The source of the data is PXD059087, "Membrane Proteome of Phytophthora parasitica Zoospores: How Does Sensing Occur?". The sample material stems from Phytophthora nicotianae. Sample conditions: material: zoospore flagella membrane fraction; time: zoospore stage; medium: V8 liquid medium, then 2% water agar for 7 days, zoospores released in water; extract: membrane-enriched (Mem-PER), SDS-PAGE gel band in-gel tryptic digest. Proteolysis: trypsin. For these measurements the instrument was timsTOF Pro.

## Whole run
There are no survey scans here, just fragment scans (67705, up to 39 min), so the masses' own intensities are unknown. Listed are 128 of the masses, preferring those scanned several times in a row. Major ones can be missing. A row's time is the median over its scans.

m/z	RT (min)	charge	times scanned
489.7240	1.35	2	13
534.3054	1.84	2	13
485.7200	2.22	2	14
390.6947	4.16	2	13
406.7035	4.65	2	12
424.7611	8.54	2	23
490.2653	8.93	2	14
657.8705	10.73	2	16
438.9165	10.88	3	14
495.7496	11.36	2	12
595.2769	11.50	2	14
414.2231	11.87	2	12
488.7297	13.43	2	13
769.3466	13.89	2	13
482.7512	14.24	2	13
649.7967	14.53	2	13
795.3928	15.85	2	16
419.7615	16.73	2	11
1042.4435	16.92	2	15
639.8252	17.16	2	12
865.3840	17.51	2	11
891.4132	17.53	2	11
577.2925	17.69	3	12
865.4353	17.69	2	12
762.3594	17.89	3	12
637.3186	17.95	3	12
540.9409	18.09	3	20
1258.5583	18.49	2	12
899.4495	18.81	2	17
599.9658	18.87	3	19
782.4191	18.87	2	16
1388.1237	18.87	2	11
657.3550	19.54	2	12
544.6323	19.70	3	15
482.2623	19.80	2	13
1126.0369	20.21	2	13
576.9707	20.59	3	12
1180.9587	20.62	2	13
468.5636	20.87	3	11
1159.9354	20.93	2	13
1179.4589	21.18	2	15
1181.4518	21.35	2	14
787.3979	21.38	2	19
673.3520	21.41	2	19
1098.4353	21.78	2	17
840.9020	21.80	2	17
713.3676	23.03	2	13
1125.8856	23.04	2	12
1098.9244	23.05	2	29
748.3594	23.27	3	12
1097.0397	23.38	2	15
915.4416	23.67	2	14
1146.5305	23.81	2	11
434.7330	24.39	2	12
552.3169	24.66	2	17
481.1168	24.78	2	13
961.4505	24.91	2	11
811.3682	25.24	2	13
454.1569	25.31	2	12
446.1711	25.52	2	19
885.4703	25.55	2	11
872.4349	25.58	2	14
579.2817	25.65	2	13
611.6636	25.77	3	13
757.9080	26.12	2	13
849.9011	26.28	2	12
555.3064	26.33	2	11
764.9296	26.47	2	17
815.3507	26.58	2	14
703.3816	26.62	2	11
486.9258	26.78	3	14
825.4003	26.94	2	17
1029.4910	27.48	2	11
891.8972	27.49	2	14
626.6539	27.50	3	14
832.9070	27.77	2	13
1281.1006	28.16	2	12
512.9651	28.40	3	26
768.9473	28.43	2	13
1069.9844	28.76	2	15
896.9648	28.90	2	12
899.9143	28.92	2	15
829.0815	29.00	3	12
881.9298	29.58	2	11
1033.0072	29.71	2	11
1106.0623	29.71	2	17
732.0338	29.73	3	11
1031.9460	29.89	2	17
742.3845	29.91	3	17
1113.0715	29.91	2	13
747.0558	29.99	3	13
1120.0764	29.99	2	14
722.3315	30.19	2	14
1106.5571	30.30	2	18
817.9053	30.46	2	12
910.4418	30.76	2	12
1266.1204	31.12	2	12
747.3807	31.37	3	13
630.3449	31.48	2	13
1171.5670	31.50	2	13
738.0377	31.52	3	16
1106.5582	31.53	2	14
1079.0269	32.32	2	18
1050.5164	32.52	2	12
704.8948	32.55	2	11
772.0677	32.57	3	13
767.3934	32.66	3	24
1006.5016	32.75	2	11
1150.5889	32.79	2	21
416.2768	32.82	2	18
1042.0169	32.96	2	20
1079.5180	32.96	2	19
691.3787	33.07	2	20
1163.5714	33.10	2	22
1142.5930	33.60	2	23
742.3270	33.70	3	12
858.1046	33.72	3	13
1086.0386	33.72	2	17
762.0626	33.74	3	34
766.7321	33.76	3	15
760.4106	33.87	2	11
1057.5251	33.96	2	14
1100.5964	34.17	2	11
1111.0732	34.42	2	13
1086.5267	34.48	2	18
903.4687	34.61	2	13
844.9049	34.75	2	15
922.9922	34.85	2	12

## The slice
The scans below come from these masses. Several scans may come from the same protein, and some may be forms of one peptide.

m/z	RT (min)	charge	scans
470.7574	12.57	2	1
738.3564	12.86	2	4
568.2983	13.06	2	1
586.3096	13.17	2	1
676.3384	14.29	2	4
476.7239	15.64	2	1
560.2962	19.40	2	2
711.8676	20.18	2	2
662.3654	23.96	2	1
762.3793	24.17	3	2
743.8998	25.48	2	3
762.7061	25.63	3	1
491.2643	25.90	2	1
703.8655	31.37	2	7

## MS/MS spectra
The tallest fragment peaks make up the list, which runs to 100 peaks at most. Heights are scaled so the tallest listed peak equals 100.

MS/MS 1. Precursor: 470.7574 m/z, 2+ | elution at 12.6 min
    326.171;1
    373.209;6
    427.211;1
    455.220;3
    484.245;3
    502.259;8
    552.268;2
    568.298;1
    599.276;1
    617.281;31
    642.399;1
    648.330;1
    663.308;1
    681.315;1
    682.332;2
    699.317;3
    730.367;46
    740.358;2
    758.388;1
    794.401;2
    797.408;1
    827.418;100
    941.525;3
Potential peptides:
1. IPIDEPEK, probability 99%
Source protein: Lysine--tRNA ligase (L914_20900, W2HT87)
Explained peaks: int. PID at 326.171, y3 at 373.209, y4-H2O at 484.245, y4 at 502.259, int. PIDEP at 552.268, b5 at 568.298, y5-H2O at 599.276, y5 at 617.281, int. PIDEPE at 681.315, y6 at 730.367, b7 at 794.401, y7 at 827.418

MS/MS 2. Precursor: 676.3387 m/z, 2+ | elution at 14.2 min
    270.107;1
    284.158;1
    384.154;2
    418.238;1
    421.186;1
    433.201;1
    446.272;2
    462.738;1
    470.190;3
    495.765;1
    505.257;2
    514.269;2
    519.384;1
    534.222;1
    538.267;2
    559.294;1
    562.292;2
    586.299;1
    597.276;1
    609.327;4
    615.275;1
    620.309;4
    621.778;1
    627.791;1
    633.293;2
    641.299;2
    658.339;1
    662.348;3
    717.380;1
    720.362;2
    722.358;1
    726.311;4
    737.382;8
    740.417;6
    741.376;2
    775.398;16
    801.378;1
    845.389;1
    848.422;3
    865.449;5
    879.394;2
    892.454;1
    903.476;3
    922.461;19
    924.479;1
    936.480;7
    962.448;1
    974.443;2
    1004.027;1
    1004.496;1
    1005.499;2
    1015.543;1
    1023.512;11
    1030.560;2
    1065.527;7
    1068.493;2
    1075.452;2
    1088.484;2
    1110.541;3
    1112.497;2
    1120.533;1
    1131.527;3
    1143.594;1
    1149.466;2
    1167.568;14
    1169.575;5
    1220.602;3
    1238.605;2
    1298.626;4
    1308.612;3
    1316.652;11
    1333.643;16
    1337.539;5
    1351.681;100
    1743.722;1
Potential peptides:
1. LAGSTFVNGSSPSK, probability 90%
Source protein: Lysine--tRNA ligase (L914_20900, W2HT87)
Explained peaks: y5 at 505.257, b6-H2O at 559.294, y6 at 562.292, y8 at 775.398, y9 at 922.461, y10-H2O at 1005.499, y10 at 1023.512, y11 at 1110.541, y12 at 1167.568, y13-H2O at 1220.602, y13 at 1238.605, parent at 1351.681

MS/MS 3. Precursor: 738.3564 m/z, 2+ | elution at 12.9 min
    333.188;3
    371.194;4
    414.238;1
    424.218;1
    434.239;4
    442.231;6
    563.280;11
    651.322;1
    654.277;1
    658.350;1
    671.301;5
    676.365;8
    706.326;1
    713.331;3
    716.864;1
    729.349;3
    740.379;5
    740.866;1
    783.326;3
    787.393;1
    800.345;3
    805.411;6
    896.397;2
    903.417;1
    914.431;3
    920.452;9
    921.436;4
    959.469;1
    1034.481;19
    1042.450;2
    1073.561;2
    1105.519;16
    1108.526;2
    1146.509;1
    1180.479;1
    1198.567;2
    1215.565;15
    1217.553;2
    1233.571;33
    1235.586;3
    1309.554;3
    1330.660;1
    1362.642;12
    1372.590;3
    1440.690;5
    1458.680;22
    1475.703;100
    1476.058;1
Potential peptides:
1. LEQANDELETSAR, probability 99%
Source protein: Nuclear distribution protein nudE 1 (AM587_10017004, A0A0W8D1E7)
Explained peaks: y3 at 333.188, b3 at 371.194, a4 at 414.238, b4-H2O at 424.218, y4 at 434.239, b4 at 442.231, y5 at 563.280, b6-NH3 at 654.277, y6-H2O at 658.350, b6 at 671.301, y6 at 676.365, parent-H2O 2+ at 729.349, b7-NH3 at 783.326, y7-H2O at 787.393, b7 at 800.345, y7 at 805.411, b8-NH3 at 896.397, y8-NH3 at 903.417, y9 at 1034.481, y10 at 1105.519, y11-H2O at 1215.565, y11 at 1233.571, parent at 1475.703

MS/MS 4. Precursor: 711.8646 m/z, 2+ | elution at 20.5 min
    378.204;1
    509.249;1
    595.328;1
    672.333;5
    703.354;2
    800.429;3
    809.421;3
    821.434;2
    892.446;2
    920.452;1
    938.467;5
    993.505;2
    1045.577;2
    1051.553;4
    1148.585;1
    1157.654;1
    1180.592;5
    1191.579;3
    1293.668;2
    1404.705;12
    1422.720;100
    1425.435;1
Potential peptides:
1. ELEIEVDRYEK, probability 90%
Source protein: Nuclear distribution protein nudE 1 (AM587_10017004, A0A0W8D1E7)
Explained peaks: y4 at 595.328, parent-NH3 2+ at 703.354, y6 at 809.421, y7-H2O at 920.452, y7 at 938.467, y8 at 1051.553, y9 at 1180.592, y10 at 1293.668, parent at 1422.720

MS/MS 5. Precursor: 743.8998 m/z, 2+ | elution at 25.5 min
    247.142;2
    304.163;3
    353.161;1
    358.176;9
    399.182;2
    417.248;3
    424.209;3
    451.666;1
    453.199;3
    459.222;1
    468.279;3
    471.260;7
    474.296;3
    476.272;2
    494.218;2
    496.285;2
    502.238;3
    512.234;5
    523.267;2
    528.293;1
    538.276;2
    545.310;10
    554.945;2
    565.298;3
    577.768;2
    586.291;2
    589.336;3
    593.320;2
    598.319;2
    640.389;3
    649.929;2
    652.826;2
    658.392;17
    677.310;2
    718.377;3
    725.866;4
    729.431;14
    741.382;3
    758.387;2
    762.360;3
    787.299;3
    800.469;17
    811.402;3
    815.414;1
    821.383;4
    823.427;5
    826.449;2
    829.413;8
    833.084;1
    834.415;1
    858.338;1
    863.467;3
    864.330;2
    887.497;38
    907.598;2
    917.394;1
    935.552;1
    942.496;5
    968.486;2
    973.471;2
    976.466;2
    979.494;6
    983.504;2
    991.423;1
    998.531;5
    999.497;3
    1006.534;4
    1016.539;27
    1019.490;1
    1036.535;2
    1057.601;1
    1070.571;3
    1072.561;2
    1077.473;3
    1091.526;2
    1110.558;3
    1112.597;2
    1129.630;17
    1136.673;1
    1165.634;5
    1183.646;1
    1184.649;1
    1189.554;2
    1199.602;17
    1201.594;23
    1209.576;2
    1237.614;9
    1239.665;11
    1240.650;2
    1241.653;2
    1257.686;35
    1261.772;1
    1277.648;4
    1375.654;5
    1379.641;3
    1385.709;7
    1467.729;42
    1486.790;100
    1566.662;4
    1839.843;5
Potential peptides:
1. TQQLESAALQLER, probability 99%
Source protein: Nuclear distribution protein nudE 1 (AM587_10017004, A0A0W8D1E7)
Explained peaks: y2 at 304.163, b3 at 358.176, y3 at 417.248, b4 at 471.260, y4 at 545.310, y5-H2O at 640.389, y5 at 658.392, y6 at 729.431, y7 at 800.469, b8-H2O at 811.402, b8 at 829.413, y8 at 887.497, b9 at 942.496, y9-H2O at 998.531, y9 at 1016.539, y10-NH3 at 1112.597, y10 at 1129.630, b11-H2O at 1165.634, b11 at 1183.646, b11 M+1 at 1184.649, y11-H2O at 1239.665, y11-NH3 at 1240.650, y11-NH3 M+1 at 1241.653, y11 at 1257.686, parent at 1486.790

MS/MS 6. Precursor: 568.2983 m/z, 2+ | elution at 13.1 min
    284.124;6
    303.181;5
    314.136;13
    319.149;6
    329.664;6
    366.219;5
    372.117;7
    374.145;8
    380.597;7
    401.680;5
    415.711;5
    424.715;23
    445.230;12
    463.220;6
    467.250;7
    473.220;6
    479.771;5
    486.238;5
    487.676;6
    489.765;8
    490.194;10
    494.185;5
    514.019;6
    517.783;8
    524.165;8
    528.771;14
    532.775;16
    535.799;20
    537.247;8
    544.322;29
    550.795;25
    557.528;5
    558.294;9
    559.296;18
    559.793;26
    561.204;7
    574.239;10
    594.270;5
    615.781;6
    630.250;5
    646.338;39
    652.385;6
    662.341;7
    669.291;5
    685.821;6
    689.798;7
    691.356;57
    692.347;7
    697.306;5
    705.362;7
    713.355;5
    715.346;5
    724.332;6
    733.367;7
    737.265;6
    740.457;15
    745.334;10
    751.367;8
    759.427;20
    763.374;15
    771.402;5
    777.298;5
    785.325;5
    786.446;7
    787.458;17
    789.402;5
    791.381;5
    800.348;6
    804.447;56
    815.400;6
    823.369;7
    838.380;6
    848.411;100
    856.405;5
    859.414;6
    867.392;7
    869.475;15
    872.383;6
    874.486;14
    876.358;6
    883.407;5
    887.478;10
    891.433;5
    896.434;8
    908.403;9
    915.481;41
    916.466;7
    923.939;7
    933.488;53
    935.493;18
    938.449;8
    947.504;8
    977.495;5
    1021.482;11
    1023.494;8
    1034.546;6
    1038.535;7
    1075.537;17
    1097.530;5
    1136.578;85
Potential peptides:
1. TTELM(+15.99)QLQR, probability 99%
Source protein: Nuclear distribution protein nudE 1 (AM587_10017004, A0A0W8D1E7)
Explained peaks: y2 at 303.181, b3-H2O at 314.136, b4 at 445.230, y7 2+ at 467.250, y4 at 544.322, parent-H2O 2+ at 559.296, parent-NH3 2+ at 559.793, y5 at 691.356, y6 at 804.447, b7-H2O at 815.400, y7-H2O at 915.481, y7-NH3 at 916.466, y7 at 933.488, y8 at 1034.546

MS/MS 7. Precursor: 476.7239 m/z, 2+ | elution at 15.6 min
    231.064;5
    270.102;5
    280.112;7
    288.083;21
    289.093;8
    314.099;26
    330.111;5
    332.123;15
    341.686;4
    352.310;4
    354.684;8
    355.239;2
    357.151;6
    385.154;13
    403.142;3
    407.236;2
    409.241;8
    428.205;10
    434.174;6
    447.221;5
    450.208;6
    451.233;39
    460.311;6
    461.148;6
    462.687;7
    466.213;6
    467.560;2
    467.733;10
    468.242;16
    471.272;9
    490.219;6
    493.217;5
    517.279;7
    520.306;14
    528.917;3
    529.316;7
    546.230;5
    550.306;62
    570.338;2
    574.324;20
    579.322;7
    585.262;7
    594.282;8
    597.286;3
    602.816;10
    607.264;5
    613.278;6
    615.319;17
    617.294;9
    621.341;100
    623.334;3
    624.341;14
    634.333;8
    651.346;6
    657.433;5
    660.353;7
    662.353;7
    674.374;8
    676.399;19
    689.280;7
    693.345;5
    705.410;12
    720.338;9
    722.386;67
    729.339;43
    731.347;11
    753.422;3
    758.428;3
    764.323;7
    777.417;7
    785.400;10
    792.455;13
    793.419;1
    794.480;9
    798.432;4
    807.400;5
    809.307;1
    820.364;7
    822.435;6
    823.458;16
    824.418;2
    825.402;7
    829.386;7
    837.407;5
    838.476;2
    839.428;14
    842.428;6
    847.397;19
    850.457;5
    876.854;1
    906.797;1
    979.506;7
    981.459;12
Potential peptides:
1. DDTAVFER, probability 99%
Source protein: Lysine--tRNA ligase (L914_20900, W2HT87)
Explained peaks: b2 at 231.064, b3-H2O at 314.099, b4 at 403.142, y3 at 451.233, y4 at 550.306, y5 at 621.341, y6 at 722.386, y7 at 837.407

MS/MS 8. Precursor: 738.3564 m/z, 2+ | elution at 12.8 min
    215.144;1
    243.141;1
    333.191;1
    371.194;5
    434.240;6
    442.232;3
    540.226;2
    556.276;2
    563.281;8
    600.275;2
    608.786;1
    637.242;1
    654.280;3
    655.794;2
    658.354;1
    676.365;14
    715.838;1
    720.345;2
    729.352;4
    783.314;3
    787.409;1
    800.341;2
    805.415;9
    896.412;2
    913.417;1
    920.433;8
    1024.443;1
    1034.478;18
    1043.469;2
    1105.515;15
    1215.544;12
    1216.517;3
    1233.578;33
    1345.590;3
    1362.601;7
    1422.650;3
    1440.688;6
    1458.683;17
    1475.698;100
The same precursor as scan 3 and at about the same time. Shared peaks include that scan's y3, y4, y5, y6, y7, y9, y10 and y11.
Potential peptides:
1. LEQANDELETSAR, probability 99%
Source protein: Nuclear distribution protein nudE 1 (AM587_10017004, A0A0W8D1E7)
Explained peaks: y3 at 333.191, b3 at 371.194, y4 at 434.240, b4 at 442.232, b5 at 556.276, y5 at 563.281, y11-NH3 2+ at 608.786, b6-NH3 at 654.280, y6-H2O at 658.354, y6 at 676.365, parent-H2O 2+ at 729.352, b7-NH3 at 783.314, y7-H2O at 787.409, b7 at 800.341, y7 at 805.415, b8-NH3 at 896.412, b8 at 913.417, y8 at 920.433, y9 at 1034.478, y10 at 1105.515, y11 at 1233.578, y12-NH3 at 1345.590, y12 at 1362.601, parent at 1475.698

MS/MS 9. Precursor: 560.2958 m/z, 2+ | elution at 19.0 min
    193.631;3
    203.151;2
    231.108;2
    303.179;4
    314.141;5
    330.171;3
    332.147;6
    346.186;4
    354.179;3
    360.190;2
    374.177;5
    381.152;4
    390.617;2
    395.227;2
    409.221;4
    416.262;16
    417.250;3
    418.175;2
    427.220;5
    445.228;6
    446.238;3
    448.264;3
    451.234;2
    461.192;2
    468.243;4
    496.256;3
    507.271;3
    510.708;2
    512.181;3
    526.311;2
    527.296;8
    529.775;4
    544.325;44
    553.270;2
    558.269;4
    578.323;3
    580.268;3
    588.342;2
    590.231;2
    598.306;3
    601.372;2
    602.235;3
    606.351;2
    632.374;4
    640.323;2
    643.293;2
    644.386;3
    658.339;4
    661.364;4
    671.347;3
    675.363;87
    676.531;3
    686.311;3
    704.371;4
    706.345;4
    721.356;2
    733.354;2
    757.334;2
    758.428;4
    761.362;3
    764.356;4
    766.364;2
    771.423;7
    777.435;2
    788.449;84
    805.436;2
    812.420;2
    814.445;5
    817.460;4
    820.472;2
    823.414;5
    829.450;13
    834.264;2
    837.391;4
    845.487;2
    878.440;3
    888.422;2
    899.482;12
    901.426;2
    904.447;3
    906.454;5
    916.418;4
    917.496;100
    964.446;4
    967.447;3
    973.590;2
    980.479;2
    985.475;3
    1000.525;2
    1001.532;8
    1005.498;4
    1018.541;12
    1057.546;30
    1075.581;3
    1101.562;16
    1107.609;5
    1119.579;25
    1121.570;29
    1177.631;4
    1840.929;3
Relative to scan 6, the neutral mass is about 16.01 Da lighter. The peaks in common include scan 6's b4, y2 and y4. Moved by the same mass: scan 6's y5 to 675.363, y6 to 788.449, y7 to 917.496, y8 to 1018.541.
Potential peptides:
1. TTELMQLQR, probability 99%
Source protein: Nuclear distribution protein nudE 1 (AM587_10017004, A0A0W8D1E7)
Explained peaks: y2 at 303.179, b3-H2O at 314.141, b3 at 332.147, int. ELM at 374.177, y3 at 416.262, b4-H2O at 427.220, b4 at 445.228, y4-H2O at 526.311, y4-NH3 at 527.296, y4 at 544.325, b5-H2O at 558.269, y5-NH3 at 658.339, y5 at 675.363, y6-NH3 at 771.423, y6 at 788.449, y7-H2O at 899.482, y7 at 917.496, y8-H2O at 1000.525, y8 at 1018.541

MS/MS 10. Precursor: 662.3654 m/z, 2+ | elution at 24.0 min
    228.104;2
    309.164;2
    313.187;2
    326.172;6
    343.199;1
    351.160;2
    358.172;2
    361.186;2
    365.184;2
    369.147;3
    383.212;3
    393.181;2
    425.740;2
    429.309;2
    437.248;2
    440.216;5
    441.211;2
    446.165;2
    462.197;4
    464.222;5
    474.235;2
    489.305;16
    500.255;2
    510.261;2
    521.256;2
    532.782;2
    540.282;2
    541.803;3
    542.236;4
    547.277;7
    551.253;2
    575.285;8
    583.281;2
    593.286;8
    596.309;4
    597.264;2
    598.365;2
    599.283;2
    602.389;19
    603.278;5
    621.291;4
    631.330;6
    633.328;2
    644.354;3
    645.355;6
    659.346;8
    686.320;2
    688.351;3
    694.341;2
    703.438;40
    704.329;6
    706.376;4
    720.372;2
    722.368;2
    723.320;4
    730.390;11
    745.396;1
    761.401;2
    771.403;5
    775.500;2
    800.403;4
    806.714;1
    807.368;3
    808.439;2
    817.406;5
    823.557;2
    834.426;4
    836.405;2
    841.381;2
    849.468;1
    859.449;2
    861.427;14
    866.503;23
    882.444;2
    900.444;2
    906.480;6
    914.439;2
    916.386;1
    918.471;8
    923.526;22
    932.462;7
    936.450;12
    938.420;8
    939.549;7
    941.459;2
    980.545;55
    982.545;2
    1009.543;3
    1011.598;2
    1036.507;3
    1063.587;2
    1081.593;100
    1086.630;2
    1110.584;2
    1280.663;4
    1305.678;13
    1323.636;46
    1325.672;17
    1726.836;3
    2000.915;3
Potential peptides:
1. EITGGYTITIQK, probability 99%
Source protein: Lysine--tRNA ligase (L914_20900, W2HT87)
Explained peaks: b3-H2O at 326.172, int. TIQ at 343.199, b5-H2O at 440.216, y4 at 489.305, y10-NH3 2+ at 532.782, y5 at 602.389, b6-H2O at 603.278, b6 at 621.291, y6 at 703.438, b7-H2O at 704.329, b8-H2O at 817.406, y7-NH3 at 849.468, y7 at 866.503, y8 at 923.526, y9 at 980.545, y10-H2O at 1063.587, y10 at 1081.593

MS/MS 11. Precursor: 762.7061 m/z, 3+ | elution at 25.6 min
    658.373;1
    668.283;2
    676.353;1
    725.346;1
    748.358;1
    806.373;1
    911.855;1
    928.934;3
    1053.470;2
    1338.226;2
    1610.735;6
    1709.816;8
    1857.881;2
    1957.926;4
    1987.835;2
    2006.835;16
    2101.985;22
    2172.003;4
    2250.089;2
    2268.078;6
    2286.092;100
Compared with scan 2, the neutral mass is about 934.43 Da heavier. Moved by the same mass: scan 2's y8 to 1709.816 (y16 here), y10 to 1957.926 (y18 here), y12 to 2101.985 (y20 here).
Potential peptides:
1. LAGSTFVN(+0.98)GSSPSKDDTAVFER, probability 90%
Source protein: Lysine--tRNA ligase (L914_20900, W2HT87)
Explained peaks: b7 at 676.353, b15 2+ at 725.346, y14 2+ at 748.358, y17 2+ at 928.934, y15 at 1610.735, y16 at 1709.816, y18 at 1957.926, y20 at 2101.985, parent at 2286.092

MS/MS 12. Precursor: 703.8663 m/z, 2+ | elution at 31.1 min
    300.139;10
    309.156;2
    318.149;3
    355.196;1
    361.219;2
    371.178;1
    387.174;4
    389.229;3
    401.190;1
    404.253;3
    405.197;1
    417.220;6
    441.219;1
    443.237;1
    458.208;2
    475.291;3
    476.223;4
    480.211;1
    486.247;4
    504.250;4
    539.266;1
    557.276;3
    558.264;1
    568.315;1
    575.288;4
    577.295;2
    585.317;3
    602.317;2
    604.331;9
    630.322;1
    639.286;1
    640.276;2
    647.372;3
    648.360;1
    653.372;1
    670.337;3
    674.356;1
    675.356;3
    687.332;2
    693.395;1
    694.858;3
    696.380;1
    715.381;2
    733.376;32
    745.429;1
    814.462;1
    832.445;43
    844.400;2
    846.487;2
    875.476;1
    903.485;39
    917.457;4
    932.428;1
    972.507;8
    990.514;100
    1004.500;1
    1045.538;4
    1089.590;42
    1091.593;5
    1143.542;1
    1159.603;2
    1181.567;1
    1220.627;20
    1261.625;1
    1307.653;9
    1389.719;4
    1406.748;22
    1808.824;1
Potential peptides:
1. VSMVSAVEEATGVK, probability 99%
Source protein: Lysine--tRNA ligase (L914_20900, W2HT87)
Explained peaks: b3-H2O at 300.139, b3 at 318.149, y4 at 404.253, b4 at 417.220, y9-H2O 2+ at 443.237, y5 at 475.291, b5-H2O at 486.247, b5 at 504.250, b6-H2O at 557.276, b6 at 575.288, y6 at 604.331, b7 at 674.356, parent-H2O 2+ at 694.858, y7 at 733.376, y8 at 832.445, y9 at 903.485, y10-H2O at 972.507, y10 at 990.514, y11 at 1089.590, b12-H2O at 1143.542, y12 at 1220.627, y13 at 1307.653

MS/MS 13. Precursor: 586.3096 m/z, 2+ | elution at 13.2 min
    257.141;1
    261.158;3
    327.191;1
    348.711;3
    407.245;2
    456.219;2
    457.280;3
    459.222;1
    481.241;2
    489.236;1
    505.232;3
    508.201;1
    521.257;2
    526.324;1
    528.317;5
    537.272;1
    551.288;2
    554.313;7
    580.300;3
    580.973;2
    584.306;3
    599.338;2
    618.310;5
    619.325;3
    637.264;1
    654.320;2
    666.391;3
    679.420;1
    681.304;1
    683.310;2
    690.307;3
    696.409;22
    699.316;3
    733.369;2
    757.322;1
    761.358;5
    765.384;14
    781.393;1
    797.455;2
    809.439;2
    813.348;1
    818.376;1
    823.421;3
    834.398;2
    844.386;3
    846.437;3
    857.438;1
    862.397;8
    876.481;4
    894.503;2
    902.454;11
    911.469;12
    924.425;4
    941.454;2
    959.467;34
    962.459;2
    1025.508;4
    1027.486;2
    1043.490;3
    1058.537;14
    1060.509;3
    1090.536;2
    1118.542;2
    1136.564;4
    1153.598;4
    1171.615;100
Potential peptides:
1. LVGHFIEDNK, probability 99%
Source protein: Lysine--tRNA ligase (L914_20900, W2HT87)
Explained peaks: y2 at 261.158, b4 at 407.245, y4 at 505.232, y9-NH3 2+ at 521.257, b5 at 554.313, y5 at 618.310, y6 at 765.384, b8 at 911.469, y8-H2O at 941.454, y8 at 959.467, b9 at 1025.508, y9 at 1058.537, parent at 1171.615
Probable co-eluting peptide: DYKPEGATPTPAAPAAAK, 3+, precursor 585.97. Ions: y5 at 457.280, y6 at 528.317, y8 at 696.409, b7 at 761.358, y9 at 797.455, b8 at 862.397, b10 at 1060.509

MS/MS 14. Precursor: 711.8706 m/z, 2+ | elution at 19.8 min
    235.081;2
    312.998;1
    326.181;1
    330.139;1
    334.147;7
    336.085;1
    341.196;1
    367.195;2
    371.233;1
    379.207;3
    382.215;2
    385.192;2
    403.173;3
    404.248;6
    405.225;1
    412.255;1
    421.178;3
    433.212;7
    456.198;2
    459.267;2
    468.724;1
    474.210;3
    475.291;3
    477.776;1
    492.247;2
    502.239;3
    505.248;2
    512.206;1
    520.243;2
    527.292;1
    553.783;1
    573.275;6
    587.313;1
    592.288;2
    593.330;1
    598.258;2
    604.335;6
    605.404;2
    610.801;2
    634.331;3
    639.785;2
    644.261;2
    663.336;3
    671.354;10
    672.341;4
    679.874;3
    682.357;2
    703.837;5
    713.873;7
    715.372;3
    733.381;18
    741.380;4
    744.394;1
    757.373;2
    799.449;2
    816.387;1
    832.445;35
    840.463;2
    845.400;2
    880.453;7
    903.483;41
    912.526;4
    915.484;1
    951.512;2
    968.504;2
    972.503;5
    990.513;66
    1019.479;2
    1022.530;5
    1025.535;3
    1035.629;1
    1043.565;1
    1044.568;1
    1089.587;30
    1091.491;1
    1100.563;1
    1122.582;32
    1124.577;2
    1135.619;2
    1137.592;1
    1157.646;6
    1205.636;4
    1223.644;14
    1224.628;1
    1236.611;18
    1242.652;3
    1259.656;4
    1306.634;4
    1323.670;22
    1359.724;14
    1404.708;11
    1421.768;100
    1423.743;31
Compared with scan 12, the neutral mass is about 16.01 Da heavier. Shared peaks include scan 12's y4, y5, y6, y7, y8, y9, y10 and y11. Shifted by that mass: scan 12's y12 to 1236.611, y13 to 1323.670.
Potential peptides:
1. VSM(+15.99)VSAVEEATGVK, probability 90%
Source protein: Lysine--tRNA ligase (L914_20900, W2HT87)
Explained peaks: b3 at 334.147, y7 2+ at 367.195, y4 at 404.248, int. SM(+15.99)VS at 421.178, b4 at 433.212, y5 at 475.291, b5-H2O at 502.239, b5 at 520.243, b6-H2O at 573.275, y6-NH3 at 587.313, y6 at 604.335, b7-H2O at 672.341, y7-H2O at 715.372, y7 at 733.381, y8 at 832.445, y9 at 903.483, y10-H2O at 972.503, y10 at 990.513, b10 at 1019.479, y11 at 1089.587, y12 at 1236.611, y13-CH4SO at 1259.656, y13-NH3 at 1306.634, y13 at 1323.670

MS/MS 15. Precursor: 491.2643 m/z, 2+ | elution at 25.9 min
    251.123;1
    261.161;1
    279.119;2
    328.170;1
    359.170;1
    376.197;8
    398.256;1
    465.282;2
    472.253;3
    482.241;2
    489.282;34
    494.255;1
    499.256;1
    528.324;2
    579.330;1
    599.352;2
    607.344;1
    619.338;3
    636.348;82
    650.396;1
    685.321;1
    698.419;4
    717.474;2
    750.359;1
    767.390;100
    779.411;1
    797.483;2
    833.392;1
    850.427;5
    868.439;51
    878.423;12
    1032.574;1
Potential peptides:
1. LTMFLSNR, probability 99%
Source protein: Lysine--tRNA ligase (L914_20900, W2HT87)
Explained peaks: int. MF-CO at 251.123, int. FL at 261.161, int. MF at 279.119, b3-H2O at 328.170, y3-NH3 at 359.170, y3 at 376.197, y4-NH3 at 472.253, y4 at 489.282, y5 at 636.348, y6-NH3 at 750.359, y6 at 767.390, y7-H2O at 850.427, y7 at 868.439

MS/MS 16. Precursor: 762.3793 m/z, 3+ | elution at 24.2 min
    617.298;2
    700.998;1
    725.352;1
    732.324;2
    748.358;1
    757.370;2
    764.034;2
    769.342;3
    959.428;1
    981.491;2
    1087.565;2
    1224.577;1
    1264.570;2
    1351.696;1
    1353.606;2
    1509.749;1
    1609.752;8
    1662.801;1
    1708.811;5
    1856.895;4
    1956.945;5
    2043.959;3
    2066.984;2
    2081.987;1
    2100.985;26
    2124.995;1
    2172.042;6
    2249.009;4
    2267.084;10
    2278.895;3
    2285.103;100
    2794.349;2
Relative to scan 11, this peptide measures about 0.98 Da lighter. Recurring here: that scan's y14 2+. Moved by the same mass: that scan's y15 to 1609.752, y16 to 1708.811, y18 to 1956.945, y20 to 2100.985.
Potential peptides:
1. LAGSTFVNGSSPSKDDTAVFER, probability 90%
Source protein: Lysine--tRNA ligase (L914_20900, W2HT87)
Explained peaks: y20 3+ at 700.998, y14 2+ at 748.358, y15 at 1609.752, y16 at 1708.811, y18 at 1956.945, y19 at 2043.959, y20 at 2100.985, y21 at 2172.042, parent at 2285.103

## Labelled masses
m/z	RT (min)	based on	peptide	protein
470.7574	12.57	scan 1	IPIDEPEK	Lysine--tRNA ligase (W2HT87)
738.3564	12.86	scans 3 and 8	LEQANDELETSAR	Nuclear distribution protein nudE 1 (A0A0W8D1E7)
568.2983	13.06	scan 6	TTELM(+15.99)QLQR	Nuclear distribution protein nudE 1 (A0A0W8D1E7)
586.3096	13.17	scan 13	LVGHFIEDNK	Lysine--tRNA ligase (W2HT87)
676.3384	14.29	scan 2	LAGSTFVNGSSPSK	Lysine--tRNA ligase (W2HT87)
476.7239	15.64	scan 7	DDTAVFER	Lysine--tRNA ligase (W2HT87)
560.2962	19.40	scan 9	TTELMQLQR	Nuclear distribution protein nudE 1 (A0A0W8D1E7)
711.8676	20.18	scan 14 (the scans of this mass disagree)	VSM(+15.99)VSAVEEATGVK	Lysine--tRNA ligase (W2HT87)
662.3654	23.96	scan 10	EITGGYTITIQK	Lysine--tRNA ligase (W2HT87)
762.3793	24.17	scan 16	LAGSTFVNGSSPSKDDTAVFER	Lysine--tRNA ligase (W2HT87)
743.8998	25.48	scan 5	TQQLESAALQLER	Nuclear distribution protein nudE 1 (A0A0W8D1E7)
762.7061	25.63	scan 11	LAGSTFVN(+0.98)GSSPSKDDTAVFER	Lysine--tRNA ligase (W2HT87)
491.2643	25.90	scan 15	LTMFLSNR	Lysine--tRNA ligase (W2HT87)
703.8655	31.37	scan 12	VSMVSAVEEATGVK	Lysine--tRNA ligase (W2HT87)

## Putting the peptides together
- Scans 1, 2, 7, 10, 11, 12, 13, 14, 15 and 16: 8 peptides of Lysine--tRNA ligase (L914_20900, W2HT87). These scans cover residues 356-367, 385-406, 435-444, 545-552 and 598-619 of its 652 residues.
- Scans 3, 4, 5, 6, 8 and 9: 4 peptides of Nuclear distribution protein nudE 1 (AM587_10017004, A0A0W8D1E7). These scans cover residues 48-56, 71-81, 83-95 and 135-147 of its 420 residues.